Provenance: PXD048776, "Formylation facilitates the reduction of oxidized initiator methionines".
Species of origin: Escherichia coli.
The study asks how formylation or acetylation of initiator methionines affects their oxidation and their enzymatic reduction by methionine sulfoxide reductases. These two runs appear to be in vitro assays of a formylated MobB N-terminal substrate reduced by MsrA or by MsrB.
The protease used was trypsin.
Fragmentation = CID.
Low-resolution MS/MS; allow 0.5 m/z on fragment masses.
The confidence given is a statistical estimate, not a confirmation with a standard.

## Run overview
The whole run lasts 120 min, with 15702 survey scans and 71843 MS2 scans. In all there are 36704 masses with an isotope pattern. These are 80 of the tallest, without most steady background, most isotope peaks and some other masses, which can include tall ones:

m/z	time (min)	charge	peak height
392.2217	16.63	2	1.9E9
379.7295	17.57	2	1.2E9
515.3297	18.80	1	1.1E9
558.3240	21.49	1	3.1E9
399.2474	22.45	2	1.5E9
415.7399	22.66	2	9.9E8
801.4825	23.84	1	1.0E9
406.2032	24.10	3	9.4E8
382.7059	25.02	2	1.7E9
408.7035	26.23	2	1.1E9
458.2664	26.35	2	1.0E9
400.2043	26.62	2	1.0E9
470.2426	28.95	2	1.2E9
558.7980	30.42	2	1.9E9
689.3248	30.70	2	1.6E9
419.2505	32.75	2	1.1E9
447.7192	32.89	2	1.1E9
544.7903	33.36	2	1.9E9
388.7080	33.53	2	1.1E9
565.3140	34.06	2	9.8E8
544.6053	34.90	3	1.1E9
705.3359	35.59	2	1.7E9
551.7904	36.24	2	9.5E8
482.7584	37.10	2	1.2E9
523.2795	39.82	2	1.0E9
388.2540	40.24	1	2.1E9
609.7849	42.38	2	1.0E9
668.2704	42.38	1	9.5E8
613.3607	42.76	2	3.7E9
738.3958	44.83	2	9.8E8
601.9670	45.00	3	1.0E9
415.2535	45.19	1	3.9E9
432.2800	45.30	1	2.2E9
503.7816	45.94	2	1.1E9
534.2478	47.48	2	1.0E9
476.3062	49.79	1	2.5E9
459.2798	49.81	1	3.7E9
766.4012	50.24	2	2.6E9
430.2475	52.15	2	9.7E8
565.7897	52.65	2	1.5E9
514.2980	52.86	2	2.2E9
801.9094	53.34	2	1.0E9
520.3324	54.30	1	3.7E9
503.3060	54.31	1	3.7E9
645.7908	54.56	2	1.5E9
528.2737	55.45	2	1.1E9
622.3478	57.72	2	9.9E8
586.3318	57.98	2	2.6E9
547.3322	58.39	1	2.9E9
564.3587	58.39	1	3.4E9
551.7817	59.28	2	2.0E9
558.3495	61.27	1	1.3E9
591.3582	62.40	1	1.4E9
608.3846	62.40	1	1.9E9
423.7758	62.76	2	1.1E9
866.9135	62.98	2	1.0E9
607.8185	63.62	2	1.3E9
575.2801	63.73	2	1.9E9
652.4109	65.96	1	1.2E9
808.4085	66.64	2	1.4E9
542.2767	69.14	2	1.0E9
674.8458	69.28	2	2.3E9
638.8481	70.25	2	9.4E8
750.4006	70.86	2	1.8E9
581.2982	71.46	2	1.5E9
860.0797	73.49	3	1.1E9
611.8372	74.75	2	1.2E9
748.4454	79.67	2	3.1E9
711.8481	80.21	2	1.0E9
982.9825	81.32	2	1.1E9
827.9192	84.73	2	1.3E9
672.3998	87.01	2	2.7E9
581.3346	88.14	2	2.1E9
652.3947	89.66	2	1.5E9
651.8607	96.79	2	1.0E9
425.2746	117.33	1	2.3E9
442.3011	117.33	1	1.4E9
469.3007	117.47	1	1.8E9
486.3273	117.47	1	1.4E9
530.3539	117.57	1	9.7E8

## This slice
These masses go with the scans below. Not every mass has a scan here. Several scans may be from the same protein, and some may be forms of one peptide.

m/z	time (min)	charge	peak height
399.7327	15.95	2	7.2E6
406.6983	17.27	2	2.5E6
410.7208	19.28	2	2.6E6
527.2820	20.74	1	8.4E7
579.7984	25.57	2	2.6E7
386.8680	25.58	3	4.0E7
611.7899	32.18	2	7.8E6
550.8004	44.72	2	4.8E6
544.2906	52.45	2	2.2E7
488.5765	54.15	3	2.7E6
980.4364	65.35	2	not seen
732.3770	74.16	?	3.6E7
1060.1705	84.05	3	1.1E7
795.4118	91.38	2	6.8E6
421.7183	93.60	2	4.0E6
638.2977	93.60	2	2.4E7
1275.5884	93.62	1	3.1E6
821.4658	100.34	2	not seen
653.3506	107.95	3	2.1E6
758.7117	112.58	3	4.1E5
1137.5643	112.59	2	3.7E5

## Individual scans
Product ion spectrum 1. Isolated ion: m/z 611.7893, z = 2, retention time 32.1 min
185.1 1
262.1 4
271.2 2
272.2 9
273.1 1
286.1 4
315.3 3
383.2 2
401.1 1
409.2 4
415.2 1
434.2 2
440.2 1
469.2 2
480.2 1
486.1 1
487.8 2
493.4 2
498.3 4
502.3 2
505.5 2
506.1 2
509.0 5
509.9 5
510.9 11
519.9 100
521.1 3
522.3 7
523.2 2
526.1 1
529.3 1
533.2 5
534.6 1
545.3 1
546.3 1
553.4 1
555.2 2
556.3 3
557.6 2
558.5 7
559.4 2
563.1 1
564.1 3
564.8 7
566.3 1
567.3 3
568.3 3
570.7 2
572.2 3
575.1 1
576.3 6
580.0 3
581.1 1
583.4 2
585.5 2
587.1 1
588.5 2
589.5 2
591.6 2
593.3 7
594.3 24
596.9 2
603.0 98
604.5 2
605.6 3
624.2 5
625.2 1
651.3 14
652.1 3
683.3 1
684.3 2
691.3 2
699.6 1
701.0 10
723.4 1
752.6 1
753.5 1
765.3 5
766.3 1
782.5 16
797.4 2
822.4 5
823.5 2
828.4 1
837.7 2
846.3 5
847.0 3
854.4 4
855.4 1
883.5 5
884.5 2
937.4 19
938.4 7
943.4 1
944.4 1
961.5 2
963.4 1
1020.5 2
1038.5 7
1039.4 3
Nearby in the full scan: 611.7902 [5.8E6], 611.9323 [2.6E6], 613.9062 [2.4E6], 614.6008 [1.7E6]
Labelled peaks: 262.1 (y(2)), 286.1 (b(3)), 409.2 (y(3)), 510.9 (y(9)-H2O++), 519.9 (y(9)++), 522.3 (y(4)), 523.2 (y(4) iso1), 572.2 (b(6)), 576.3 (y(10)++), 603.0 (prec-H2O++), 651.3 (y(5)), 765.3 (y(6)), 766.3 (y(6) iso1), 822.4 (y(7)), 823.5 (y(7) iso1), 937.4 (y(8)), 938.4 (y(8) iso1), 961.5 (b(9)), 1038.5 (y(9)), 1039.4 (y(9) iso1)
Best match: ALTN[+0.9840]GNELM[+15.9949]SR
Certainty: secure, 98%

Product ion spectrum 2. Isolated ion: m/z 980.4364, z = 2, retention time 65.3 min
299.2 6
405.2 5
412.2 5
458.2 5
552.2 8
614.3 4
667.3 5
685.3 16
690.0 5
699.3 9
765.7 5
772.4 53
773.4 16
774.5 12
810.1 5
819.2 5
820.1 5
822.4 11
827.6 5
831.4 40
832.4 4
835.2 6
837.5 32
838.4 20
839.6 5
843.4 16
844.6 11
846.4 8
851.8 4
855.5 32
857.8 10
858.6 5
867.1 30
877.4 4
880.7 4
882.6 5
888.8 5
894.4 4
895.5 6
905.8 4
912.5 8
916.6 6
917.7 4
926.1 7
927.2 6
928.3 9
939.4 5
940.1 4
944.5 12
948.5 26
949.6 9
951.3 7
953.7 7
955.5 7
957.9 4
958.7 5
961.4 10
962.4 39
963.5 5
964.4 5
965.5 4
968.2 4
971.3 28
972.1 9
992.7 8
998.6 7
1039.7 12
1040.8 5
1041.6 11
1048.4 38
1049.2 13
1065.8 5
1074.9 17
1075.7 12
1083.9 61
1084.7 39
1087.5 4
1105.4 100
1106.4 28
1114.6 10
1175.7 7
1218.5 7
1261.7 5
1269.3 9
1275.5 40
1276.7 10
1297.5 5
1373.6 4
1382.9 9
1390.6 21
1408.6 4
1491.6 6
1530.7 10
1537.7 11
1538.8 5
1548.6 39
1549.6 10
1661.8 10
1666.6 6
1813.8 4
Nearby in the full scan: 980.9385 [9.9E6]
Labelled peaks: 299.2 (b(3)), 405.2 (y(3)-H2O), 412.2 (b(4)), 552.2 (y(4)), 667.3 (b(7)-H2O), 685.3 (b(7)), 699.3 (y(5)), 822.4 (y(15)-H2O++), 831.4 (y(15)++), 837.5 (b(9)-H2O), 846.4 (y(6)), 855.5 (b(9)), 867.1 (y(16)++), 894.4 (b(10)-H2O), 895.5 (b(10)-NH3), 912.5 (b(10)), 961.4 (y(7)), 971.3 (prec-H2O++), 1048.4 (y(8)), 1049.2 (y(8) iso1), 1087.5 (y(9)-H2O), 1105.4 (y(9)), 1106.4 (y(9) iso1), 1114.6 (b(12)), 1218.5 (y(10)), 1261.7 (b(13)), 1275.5 (y(11)), 1276.7 (y(11) iso1), 1390.6 (y(12)), 1408.6 (b(14)), 1491.6 (y(13)), 1530.7 (y(14)-H2O), 1537.7 (b(15)), 1538.8 (b(15) iso1), 1548.6 (y(14)), 1549.6 (y(14) iso1), 1661.8 (y(15)), 1666.6 (b(16)), 1813.8 (b(17))
Best match: NLALGTDGIGSDM[+15.9949]FEEM[+15.9949]K
Certainty: secure, 99%

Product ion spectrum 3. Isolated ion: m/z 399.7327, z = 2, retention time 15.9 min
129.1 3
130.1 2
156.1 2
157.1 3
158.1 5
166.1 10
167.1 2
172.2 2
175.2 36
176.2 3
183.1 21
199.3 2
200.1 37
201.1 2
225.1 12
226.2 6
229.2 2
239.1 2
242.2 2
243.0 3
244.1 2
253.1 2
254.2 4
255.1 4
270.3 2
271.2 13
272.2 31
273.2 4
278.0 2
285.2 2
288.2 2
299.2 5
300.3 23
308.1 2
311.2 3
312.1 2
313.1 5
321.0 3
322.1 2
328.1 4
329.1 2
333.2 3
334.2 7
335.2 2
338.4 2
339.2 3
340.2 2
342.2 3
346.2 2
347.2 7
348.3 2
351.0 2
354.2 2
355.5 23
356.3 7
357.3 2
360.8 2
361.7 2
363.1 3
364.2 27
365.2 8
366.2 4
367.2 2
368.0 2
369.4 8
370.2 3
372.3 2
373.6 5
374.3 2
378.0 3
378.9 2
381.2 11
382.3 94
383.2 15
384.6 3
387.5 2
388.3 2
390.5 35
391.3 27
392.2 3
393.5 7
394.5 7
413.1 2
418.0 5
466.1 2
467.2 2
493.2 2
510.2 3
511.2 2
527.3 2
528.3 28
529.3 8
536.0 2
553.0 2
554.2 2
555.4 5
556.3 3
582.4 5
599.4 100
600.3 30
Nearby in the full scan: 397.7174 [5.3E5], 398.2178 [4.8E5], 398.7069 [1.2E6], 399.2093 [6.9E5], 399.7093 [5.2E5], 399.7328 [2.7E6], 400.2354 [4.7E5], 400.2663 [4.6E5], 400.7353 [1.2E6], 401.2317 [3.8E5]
Labelled peaks: 157.1 (y(1)-H2O), 158.1 (y(1)-NH3), 175.2 (y(1)), 183.1 (b(2)-NH3), 200.1 (b(2)), 253.1 (b(3)-H2O), 271.2 (b(3)), 272.2 (y(2)), 300.3 (y(5)++), 364.2 (y(6)++), 381.2 (b(4)-H2O), 382.3 (y(3)-H2O), 390.5 (prec-H2O++), 528.3 (y(4)), 529.3 (y(4) iso1), 582.4 (y(5)-NH3), 599.4 (y(5)), 600.3 (y(5) iso1)
Best match: AQAQKPR
Certainty: probable, 95%

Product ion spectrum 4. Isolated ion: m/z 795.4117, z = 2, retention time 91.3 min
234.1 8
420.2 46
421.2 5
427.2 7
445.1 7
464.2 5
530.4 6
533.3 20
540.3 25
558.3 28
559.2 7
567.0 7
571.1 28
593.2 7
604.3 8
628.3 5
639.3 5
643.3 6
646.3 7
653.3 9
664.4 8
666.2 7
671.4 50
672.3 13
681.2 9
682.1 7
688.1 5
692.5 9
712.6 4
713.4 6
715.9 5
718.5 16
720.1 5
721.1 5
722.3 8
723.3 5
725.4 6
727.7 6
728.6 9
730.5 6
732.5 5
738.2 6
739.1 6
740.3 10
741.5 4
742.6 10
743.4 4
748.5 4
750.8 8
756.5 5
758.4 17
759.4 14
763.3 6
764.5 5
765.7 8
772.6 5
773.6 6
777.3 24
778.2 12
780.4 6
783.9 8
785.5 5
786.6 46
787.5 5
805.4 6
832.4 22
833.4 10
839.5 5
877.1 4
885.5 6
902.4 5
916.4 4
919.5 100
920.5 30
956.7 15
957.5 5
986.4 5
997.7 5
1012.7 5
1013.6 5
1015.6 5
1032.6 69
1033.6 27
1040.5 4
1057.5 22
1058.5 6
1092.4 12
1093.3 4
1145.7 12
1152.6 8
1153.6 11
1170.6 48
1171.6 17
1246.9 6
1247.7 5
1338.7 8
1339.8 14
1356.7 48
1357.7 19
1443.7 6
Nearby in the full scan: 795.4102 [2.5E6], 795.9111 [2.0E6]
Labelled peaks: 234.1 (y(2)), 420.2 (y(3)), 421.2 (y(3) iso1), 427.2 (b(4)-H2O), 445.1 (b(4)), 530.4 (a(5)), 533.3 (y(4)), 540.3 (b(5)-H2O), 558.3 (b(5)), 559.2 (b(5) iso1), 604.3 (y(5)), 643.3 (a(6)), 653.3 (b(6)-H2O), 671.4 (b(6)), 672.3 (b(6) iso1), 718.5 (y(6)), 740.3 (b(7)-H2O), 741.5 (b(7)-H2O iso1), 758.4 (b(7)), 786.6 (prec-H2O++), 832.4 (y(7)), 833.4 (y(7) iso1), 902.4 (y(8)-NH3), 919.5 (y(8)), 920.5 (y(8) iso1), 986.4 (b(9)), 1015.6 (y(9)-NH3), 1032.6 (y(9)), 1033.6 (y(9) iso1), 1040.5 (b(10)-NH3), 1057.5 (b(10)), 1058.5 (b(10) iso1), 1145.7 (y(10)), 1152.6 (b(11)-H2O), 1153.6 (b(11)-NH3), 1170.6 (b(11)), 1171.6 (b(11) iso1), 1338.7 (b(12)-H2O), 1356.7 (b(12)), 1357.7 (b(12) iso1), 1443.7 (b(13))
Best match: DIDTLISNNALWSK
Certainty: secure, 99%

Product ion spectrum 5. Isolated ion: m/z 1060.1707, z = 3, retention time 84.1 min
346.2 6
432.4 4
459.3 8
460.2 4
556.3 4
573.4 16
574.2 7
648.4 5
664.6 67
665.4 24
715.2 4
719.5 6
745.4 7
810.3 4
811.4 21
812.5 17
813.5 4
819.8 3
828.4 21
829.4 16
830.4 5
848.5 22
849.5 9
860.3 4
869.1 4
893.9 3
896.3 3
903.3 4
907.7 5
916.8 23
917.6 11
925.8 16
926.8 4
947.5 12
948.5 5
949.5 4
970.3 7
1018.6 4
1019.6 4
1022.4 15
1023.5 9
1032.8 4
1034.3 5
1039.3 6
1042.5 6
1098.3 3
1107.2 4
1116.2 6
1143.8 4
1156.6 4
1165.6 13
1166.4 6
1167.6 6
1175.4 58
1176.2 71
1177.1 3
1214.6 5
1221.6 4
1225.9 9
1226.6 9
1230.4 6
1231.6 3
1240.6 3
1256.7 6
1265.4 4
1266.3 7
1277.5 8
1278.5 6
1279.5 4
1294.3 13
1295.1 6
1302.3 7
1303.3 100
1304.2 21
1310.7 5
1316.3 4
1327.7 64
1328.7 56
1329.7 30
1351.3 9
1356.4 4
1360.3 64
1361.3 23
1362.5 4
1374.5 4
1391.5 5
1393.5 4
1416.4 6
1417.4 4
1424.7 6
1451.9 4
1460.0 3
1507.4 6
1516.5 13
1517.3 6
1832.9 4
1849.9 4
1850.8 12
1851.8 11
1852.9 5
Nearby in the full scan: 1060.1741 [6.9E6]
Labelled peaks: 346.2 (b(3)), 432.4 (y(4)), 459.3 (b(4)), 556.3 (b(5)-NH3), 573.4 (b(5)), 574.2 (b(5) iso1), 648.4 (y(6)), 664.6 (y(13)++), 719.5 (y(7)), 811.4 (b(8)-NH3), 828.4 (b(8)), 848.5 (y(8)), 849.5 (y(8) iso1), 947.5 (y(9)), 948.5 (y(9) iso1), 1018.6 (y(10)), 1019.6 (y(10) iso1), 1176.2 (y(23)++), 1226.6 (y(24)++), 1303.3 (y(26)++), 1327.7 (y(13)), 1328.7 (y(13) iso1), 1360.3 (y(27)++), 1424.7 (b(28)++), 1516.5 (b(30)++)
Best match: VFVINPGTPNAECGVSYCPPDAVEATDTALK
Certainty: secure, 99%

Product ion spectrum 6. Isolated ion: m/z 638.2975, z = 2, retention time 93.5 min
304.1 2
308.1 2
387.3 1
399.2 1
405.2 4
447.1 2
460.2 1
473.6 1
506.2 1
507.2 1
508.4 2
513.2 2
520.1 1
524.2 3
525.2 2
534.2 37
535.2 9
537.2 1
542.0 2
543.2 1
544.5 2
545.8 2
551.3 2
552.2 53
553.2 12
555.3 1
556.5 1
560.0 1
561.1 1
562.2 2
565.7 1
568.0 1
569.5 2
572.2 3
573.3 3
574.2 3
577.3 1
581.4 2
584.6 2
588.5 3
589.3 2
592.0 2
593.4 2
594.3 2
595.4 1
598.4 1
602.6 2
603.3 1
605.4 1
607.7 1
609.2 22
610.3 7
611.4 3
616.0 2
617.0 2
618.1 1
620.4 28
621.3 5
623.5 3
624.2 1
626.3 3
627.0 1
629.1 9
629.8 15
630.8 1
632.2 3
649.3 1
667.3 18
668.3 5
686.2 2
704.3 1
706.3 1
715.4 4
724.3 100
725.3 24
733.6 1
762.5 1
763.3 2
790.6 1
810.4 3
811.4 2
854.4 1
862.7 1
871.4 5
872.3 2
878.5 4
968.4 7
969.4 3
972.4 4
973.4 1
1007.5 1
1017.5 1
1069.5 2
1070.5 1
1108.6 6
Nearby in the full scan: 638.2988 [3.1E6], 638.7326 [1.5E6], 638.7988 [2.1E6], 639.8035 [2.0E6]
Labelled peaks: 308.1 (y(3)), 405.2 (b(4)), 524.2 (a(5)), 534.2 (b(5)-H2O), 535.2 (b(5)-H2O iso1), 552.2 (b(5)), 553.2 (b(5) iso1), 609.2 (y(6)), 610.3 (y(6) iso1), 629.1 (prec-H2O++), 667.3 (b(6)), 668.3 (b(6) iso1), 724.3 (y(7)), 725.3 (y(7) iso1), 871.4 (y(8)), 872.3 (y(8) iso1), 968.4 (b(9)), 969.4 (b(9) iso1), 972.4 (y(9)), 973.4 (y(9) iso1)
Best match: GVFTFDPGFTST
Certainty: secure, 99%

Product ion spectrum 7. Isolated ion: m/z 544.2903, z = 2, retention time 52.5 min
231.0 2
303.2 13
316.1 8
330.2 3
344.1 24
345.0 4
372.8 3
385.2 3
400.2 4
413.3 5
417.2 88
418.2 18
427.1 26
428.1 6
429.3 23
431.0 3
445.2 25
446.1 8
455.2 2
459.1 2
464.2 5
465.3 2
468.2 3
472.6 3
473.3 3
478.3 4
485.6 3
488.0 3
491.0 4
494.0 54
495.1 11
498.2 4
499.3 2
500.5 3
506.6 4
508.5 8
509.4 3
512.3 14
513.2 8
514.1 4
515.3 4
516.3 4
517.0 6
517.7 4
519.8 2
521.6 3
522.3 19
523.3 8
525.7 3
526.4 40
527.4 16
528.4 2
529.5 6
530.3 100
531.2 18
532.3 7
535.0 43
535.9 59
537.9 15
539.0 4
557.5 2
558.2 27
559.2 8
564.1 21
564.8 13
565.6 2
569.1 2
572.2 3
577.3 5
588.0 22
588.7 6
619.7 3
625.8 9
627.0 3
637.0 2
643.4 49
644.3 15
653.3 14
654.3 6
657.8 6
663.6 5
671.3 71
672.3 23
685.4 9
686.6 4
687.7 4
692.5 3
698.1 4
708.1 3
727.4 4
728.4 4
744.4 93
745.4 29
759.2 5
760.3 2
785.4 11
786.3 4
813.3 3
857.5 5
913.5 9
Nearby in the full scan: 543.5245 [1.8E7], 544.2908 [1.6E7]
Labelled peaks: 231.0 (b(2)), 303.2 (y(2)), 316.1 (a(3)), 344.1 (b(3)), 417.2 (y(3)), 418.2 (y(3) iso1), 427.1 (b(4)-H2O), 428.1 (b(4)-H2O iso1), 429.3 (y(7)++), 445.2 (b(4)), 446.1 (b(4) iso1), 512.3 (y(4)-H2O), 530.3 (y(4)), 531.2 (y(4) iso1), 535.0 (prec-H2O++), 558.2 (b(5)), 559.2 (b(5) iso1), 643.4 (y(5)), 644.3 (y(5) iso1), 653.3 (b(6)-H2O), 654.3 (b(6)-H2O iso1), 671.3 (b(6)), 672.3 (b(6) iso1), 727.4 (y(6)-NH3), 744.4 (y(6)), 745.4 (y(6) iso1), 785.4 (b(7)), 786.3 (b(7) iso1), 857.5 (y(7)), 913.5 (b(8))
Best match: DDITLLNQR
Certainty: secure, 99%

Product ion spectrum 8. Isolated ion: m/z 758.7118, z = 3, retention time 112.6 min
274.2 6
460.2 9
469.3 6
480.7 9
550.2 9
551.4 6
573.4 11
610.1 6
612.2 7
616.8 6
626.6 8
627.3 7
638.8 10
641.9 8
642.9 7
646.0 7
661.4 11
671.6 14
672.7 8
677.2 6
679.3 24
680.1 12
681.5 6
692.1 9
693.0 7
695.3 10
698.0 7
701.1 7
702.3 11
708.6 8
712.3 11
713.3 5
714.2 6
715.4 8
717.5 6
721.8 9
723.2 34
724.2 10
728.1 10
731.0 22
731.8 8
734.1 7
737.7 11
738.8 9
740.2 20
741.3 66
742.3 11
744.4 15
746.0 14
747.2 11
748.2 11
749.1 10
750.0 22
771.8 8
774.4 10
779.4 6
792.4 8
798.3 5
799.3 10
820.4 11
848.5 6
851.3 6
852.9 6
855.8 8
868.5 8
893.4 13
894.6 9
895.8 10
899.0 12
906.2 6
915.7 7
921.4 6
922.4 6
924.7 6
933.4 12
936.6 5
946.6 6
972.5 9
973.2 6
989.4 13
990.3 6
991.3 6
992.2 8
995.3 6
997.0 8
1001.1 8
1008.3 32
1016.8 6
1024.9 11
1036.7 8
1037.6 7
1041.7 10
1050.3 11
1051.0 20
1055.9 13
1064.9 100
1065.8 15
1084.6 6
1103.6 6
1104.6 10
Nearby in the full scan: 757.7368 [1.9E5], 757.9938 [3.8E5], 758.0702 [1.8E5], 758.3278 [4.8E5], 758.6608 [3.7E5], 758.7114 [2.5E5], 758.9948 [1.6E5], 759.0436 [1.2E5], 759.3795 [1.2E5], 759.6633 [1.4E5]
Labelled peaks: 460.2 (y(4)), 573.4 (y(5)), 627.3 (b(6)-H2O), 671.6 (b(12)++), 728.1 (b(13)++), 820.4 (y(7)), 899.0 (b(16)-H2O++), 921.4 (b(8)), 933.4 (y(8)), 972.5 (b(17)++), 1008.3 (b(18)++), 1064.9 (b(19)++), 1084.6 (b(9)), 1103.6 (y(10))
Best match: ALDEESLYYSGLIC[+57.0215]SLEAIK
Certainty: probable, 90%

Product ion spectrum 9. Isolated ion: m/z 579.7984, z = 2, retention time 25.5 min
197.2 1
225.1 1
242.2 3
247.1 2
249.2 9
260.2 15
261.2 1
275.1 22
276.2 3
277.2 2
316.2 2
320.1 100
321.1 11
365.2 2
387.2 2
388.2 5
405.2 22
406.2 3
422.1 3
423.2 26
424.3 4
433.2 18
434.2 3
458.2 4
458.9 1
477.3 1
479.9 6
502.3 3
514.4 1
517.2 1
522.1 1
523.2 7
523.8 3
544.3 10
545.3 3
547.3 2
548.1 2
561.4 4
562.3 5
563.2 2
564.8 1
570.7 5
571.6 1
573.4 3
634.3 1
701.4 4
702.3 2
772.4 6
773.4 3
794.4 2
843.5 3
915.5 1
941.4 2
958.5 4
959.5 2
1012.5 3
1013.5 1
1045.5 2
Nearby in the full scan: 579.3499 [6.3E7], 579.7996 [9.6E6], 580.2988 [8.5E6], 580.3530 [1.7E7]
Labelled peaks: 365.2 (y(3)), 387.2 (b(4)), 458.2 (b(5)), 479.9 (y(9)++), 502.3 (y(4)), 573.4 (y(5)), 701.4 (y(6)), 702.3 (y(6) iso1), 772.4 (y(7)), 773.4 (y(7) iso1), 794.4 (b(8)), 843.5 (y(8)), 958.5 (y(9)), 959.5 (y(9) iso1), 1012.5 (b(10)), 1013.5 (b(10) iso1)
Best match: ISDAAQAHFAK
Certainty: probable, 90%

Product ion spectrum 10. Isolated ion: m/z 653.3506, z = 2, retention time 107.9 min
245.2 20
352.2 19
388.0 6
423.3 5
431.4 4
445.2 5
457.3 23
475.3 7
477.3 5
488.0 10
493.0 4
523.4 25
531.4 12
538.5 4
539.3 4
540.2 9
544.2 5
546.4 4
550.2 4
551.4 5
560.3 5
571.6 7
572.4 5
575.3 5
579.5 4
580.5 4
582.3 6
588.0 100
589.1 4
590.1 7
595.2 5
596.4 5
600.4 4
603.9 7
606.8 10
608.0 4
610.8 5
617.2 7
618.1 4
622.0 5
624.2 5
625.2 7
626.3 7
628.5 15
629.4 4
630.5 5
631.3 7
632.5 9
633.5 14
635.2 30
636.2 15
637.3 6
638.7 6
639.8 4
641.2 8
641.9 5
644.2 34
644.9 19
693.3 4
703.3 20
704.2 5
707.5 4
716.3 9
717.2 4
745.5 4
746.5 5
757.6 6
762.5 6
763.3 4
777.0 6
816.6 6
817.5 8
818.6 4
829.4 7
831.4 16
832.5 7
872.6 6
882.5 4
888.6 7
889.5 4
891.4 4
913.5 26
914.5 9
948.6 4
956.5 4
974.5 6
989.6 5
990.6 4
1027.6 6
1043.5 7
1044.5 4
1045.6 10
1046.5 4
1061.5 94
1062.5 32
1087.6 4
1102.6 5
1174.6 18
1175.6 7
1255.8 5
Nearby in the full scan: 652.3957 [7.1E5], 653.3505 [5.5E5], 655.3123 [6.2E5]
Labelled peaks: 245.2 (y(2)), 457.3 (b(4)-H2O), 475.3 (b(4)), 644.2 (prec-H2O++), 716.3 (y(7)), 717.2 (y(7) iso1), 762.5 (b(7)), 831.4 (y(8)), 832.5 (y(8) iso1), 891.4 (b(8)), 948.6 (b(9)), 1043.5 (b(10)-H2O), 1044.5 (b(10)-H2O iso1), 1061.5 (b(10)), 1062.5 (b(10) iso1), 1174.6 (b(11)), 1175.6 (b(11) iso1)
Best match: ITFIDGDEGILL
Certainty: secure, 98%

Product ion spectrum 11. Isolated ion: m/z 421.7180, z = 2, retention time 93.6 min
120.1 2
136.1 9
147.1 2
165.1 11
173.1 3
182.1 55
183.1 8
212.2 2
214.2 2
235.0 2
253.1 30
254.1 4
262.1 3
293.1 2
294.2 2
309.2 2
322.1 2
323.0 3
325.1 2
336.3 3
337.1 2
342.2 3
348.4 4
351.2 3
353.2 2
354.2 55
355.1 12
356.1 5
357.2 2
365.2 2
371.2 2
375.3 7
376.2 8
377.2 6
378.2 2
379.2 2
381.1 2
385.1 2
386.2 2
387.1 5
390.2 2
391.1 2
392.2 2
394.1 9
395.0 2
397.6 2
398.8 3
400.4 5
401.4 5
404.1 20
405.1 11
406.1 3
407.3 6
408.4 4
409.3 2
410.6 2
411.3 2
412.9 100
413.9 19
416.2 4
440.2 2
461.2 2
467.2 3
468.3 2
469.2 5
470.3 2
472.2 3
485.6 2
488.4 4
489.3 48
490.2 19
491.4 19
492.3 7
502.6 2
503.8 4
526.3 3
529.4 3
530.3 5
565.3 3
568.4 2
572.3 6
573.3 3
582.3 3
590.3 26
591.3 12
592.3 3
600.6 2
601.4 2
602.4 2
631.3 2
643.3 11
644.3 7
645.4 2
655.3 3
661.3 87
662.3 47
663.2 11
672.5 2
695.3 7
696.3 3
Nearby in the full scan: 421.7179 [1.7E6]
Labelled peaks: 136.1 (Y immonium), 165.1 (y(1)-NH3), 182.1 (y(1)), 253.1 (y(2)), 354.2 (y(3)), 355.1 (y(3) iso1), 376.2 (b(3)), 412.9 (prec-H2O++), 467.2 (y(4)), 489.3 (b(4)), 490.2 (b(4) iso1), 572.3 (b(5)-H2O), 573.3 (b(5)-H2O iso1), 590.3 (b(5)), 591.3 (b(5) iso1), 643.3 (b(6)-H2O), 661.3 (b(6)), 662.3 (b(6) iso1), 695.3 (y(6)), 696.3 (y(6) iso1)
Best match: FDLLTAY
Certainty: secure, 98%

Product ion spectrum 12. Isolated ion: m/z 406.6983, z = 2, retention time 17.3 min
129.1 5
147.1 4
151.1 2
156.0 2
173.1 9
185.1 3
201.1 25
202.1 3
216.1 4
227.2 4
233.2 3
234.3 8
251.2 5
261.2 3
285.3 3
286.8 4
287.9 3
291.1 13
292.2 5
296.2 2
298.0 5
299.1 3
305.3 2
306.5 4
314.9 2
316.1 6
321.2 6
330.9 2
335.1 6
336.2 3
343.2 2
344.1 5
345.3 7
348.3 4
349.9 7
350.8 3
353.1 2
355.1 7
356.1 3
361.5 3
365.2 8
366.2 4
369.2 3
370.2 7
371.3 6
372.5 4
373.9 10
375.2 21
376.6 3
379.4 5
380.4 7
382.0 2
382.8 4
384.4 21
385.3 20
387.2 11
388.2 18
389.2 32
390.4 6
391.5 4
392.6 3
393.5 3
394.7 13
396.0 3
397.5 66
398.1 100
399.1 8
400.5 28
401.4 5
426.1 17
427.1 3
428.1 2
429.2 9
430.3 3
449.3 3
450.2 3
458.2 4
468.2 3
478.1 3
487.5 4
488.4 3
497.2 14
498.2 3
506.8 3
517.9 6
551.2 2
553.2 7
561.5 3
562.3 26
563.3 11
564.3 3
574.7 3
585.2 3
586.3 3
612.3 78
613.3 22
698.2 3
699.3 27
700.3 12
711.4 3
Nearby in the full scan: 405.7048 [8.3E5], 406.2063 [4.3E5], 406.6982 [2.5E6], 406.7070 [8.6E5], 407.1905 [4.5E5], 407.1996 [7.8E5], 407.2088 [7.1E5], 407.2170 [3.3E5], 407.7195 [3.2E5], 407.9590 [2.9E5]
Against scan 9, the neutral mass is about 346.20 Da lighter. Recurring here: that scan's b(4) and b(5). Moved by the same mass: that scan's y(4) to 156.0 (y(1) here), y(5) to 227.2 (y(2) here), y(6) to 355.1 (y(3) here), y(7) to 426.1 (y(4) here), y(8) to 497.2 (y(5) here).
Labelled peaks: 156.0 (y(1)), 173.1 (a(2)), 201.1 (b(2)), 227.2 (y(2)), 316.1 (b(3)), 355.1 (y(3)), 369.2 (b(4)-H2O), 387.2 (b(4)), 398.1 (prec-H2O++), 426.1 (y(4)), 427.1 (y(4) iso1), 458.2 (b(5)), 497.2 (y(5)), 498.2 (y(5) iso1), 586.3 (b(6)), 612.3 (y(6)), 613.3 (y(6) iso1), 699.3 (y(7)), 700.3 (y(7) iso1)
Best match: ISDAAQAH
Certainty: secure, 99%

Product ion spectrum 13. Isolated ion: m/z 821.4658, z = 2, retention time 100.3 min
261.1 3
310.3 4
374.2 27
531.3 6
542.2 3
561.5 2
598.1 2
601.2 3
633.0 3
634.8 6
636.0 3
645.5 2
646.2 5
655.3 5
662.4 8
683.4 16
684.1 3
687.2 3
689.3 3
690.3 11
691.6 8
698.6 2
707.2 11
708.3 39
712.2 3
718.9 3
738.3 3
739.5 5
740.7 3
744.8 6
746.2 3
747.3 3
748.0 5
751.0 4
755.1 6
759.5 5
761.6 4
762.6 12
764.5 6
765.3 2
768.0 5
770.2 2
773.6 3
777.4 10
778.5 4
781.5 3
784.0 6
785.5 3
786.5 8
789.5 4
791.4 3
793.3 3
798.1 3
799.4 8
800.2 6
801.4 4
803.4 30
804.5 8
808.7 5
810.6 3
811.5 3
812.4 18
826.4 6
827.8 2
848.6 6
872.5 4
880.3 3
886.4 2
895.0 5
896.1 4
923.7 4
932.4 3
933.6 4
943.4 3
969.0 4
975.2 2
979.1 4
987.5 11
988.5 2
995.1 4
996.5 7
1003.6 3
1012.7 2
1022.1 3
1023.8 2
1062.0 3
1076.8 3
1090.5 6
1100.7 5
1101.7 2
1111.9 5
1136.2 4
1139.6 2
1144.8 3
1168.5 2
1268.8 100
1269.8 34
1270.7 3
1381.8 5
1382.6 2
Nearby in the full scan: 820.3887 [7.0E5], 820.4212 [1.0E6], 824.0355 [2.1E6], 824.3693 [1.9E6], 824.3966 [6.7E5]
Labelled peaks: 261.1 (b(2)), 374.2 (b(3)), 531.3 (y(5)), 542.2 (b(5)), 655.3 (b(6)), 759.5 (y(7)), 812.4 (prec-H2O++), 872.5 (y(8)), 987.5 (y(9)), 988.5 (y(9) iso1), 996.5 (b(9)), 1100.7 (y(10)), 1101.7 (y(10) iso1), 1168.5 (b(11)), 1268.8 (y(12)), 1269.8 (y(12) iso1), 1381.8 (y(13)), 1382.6 (y(13) iso1)
Best match: M[+15.9949]IIPALDLIDGTVVR
Certainty: secure, 99%

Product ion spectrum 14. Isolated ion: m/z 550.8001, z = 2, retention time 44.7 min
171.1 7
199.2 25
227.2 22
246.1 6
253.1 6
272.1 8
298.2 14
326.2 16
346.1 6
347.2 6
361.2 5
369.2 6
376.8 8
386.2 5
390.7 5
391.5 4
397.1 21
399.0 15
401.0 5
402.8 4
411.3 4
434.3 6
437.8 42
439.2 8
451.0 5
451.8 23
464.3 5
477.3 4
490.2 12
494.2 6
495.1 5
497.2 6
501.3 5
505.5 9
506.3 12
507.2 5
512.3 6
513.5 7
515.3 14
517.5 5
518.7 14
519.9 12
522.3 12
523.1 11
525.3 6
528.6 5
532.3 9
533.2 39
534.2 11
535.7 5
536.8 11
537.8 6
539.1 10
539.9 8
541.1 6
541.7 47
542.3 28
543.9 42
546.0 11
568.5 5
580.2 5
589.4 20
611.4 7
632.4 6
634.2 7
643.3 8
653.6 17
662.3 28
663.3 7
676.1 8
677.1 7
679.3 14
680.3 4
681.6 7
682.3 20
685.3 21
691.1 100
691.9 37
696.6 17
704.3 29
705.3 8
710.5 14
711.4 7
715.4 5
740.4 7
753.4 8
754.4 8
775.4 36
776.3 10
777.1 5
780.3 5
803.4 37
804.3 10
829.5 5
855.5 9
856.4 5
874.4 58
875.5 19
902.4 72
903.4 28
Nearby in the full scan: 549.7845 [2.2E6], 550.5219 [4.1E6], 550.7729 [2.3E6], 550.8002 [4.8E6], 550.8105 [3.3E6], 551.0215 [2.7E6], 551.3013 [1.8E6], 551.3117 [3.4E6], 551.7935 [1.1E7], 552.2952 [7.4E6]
Labelled peaks: 171.1 (a(2)), 199.2 (b(2)), 246.1 (y(2)), 298.2 (b(3)), 361.2 (y(3)), 369.2 (a(4)), 397.1 (b(4)), 451.8 (y(8)++), 490.2 (y(4)), 494.2 (b(5)-H2O), 512.3 (b(5)), 541.7 (prec-H2O++), 589.4 (y(5)), 611.4 (b(6)), 704.3 (y(6)), 705.3 (y(6) iso1), 740.4 (b(7)), 803.4 (y(7)), 804.3 (y(7) iso1), 855.5 (b(8)), 856.4 (b(8) iso1), 902.4 (y(8)), 903.4 (y(8) iso1)
Best match: VVVVDVEDAR
Certainty: secure, 99%

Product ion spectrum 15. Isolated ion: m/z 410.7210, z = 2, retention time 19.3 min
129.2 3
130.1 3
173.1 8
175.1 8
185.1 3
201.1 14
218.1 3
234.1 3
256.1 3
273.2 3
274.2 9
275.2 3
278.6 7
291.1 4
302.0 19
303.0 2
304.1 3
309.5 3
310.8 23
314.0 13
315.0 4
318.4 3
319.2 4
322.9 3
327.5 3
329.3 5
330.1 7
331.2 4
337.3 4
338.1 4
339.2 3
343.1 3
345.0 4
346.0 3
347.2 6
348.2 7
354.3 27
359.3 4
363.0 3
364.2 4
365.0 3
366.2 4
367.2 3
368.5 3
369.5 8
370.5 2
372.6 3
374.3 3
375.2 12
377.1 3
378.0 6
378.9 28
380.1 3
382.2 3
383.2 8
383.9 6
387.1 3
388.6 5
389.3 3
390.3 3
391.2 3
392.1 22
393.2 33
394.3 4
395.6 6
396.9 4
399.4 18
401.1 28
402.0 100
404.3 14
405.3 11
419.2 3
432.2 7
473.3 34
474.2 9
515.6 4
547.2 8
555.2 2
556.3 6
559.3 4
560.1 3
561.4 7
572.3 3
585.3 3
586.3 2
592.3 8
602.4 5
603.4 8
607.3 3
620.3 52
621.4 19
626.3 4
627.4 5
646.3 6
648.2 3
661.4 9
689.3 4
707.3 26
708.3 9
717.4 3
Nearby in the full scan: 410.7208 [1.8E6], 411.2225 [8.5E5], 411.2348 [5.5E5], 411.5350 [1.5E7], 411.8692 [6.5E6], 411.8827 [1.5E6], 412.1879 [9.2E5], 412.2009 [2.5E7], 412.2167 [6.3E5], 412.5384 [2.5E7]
Labelled peaks: 173.1 (a(2)), 175.1 (y(1)), 201.1 (b(2)), 274.2 (y(2)), 310.8 (y(5)++), 330.1 (b(3)-H2O), 348.2 (b(3)), 354.3 (y(6)++), 401.1 (b(4)-H2O), 402.0 (prec-H2O++), 419.2 (b(4)), 473.3 (y(4)), 474.2 (y(4) iso1), 547.2 (b(5)), 620.3 (y(5)), 621.4 (y(5) iso1), 646.3 (b(6)), 689.3 (y(6)-H2O), 707.3 (y(6)), 708.3 (y(6) iso1)
Best match: ISM[+15.9949]AQVR
Certainty: secure, 99%

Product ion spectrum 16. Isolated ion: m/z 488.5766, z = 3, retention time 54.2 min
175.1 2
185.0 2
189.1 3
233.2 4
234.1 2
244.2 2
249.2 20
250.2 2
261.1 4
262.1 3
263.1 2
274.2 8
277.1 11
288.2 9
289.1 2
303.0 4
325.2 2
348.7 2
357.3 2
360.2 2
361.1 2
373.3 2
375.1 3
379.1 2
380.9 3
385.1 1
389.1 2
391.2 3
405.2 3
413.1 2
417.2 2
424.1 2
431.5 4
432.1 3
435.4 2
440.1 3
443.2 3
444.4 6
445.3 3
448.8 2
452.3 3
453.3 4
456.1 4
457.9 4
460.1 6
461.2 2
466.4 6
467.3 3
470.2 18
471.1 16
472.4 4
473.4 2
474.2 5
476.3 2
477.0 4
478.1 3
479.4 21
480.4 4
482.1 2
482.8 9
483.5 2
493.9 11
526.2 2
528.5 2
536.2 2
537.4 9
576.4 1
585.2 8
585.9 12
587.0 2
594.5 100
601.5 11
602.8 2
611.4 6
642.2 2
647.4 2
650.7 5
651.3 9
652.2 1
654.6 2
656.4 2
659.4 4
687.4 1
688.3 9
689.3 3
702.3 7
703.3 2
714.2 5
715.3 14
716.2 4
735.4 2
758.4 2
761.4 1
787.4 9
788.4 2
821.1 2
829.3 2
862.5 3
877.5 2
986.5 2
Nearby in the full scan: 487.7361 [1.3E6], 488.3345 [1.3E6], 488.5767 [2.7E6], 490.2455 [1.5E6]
Labelled peaks: 249.2 (a(2)), 277.1 (b(2)), 288.2 (b(5)++), 380.9 (y(6)++), 391.2 (b(3)), 482.8 (prec-H2O+++), 493.9 (y(8)++), 537.4 (y(9)++), 594.5 (y(10)++), 651.3 (y(11)++), 787.4 (b(7)-H2O), 788.4 (b(7)-H2O iso1), 986.5 (y(8))
Best match: YLNSPETDIFHK
Certainty: secure, 99%

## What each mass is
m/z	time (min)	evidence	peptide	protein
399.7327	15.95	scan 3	AQAQKPR	can
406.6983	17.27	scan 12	ISDAAQAH	nfuA
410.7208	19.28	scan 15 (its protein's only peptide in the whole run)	ISM[+15.9949]AQVR	ydfH (rests on one peptide)
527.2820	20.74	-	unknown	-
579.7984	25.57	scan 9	ISDAAQAHFAK	nfuA
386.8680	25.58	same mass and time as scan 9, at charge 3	ISDAAQAHFAK	nfuA
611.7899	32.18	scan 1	ALTN[+0.9840]GNELM[+15.9949]SR	ssnA
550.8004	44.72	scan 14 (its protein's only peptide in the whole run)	VVVVDVEDAR	fliO (rests on one peptide)
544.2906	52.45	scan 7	DDITLLNQR	ssnA
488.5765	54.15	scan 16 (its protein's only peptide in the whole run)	YLNSPETDIFHK	dnaG (rests on one peptide)
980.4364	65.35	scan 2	NLALGTDGIGSDM[+15.9949]FEEM[+15.9949]K	ssnA
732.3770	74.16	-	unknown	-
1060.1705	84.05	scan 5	VFVINPGTPNAECGVSYCPPDAVEATDTALK	nfuA
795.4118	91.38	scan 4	DIDTLISNNALWSK	can
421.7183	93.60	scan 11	FDLLTAY	nfuA
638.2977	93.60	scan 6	GVFTFDPGFTST	gltA
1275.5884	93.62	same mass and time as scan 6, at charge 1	GVFTFDPGFTST	gltA
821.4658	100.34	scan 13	M[+15.9949]IIPALDLIDGTVVR	hisA
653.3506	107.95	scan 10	ITFIDGDEGILL	gltA
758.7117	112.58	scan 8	ALDEESLYYSGLIC[+57.0215]SLEAIK	ssnA
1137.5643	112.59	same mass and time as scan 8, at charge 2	ALDEESLYYSGLIC[+57.0215]SLEAIK	ssnA

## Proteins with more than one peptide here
- Scans 1, 2, 7 and 8: 4 peptides of Putative aminohydrolase SsnA (ssnA, Q46812). These scans cover residues 97-116, 271-279, 306-323 and 344-354 of its 442 residues.
- Scans 3 and 4: 2 peptides of Carbonic anhydrase 2 (can, P61517). These scans cover residues 3-16 and 30-36 of its 220 residues.
- Scans 5, 9, 11 and 12: 4 peptides of Fe/S biogenesis protein NfuA (nfuA, P63022). These scans cover residues 4-14 and 27-64 of its 191 residues.
- Scans 6 and 10: 2 peptides of Citrate synthase (gltA, P0ABH7). These scans cover residues 39-50 and 57-68 of its 427 residues.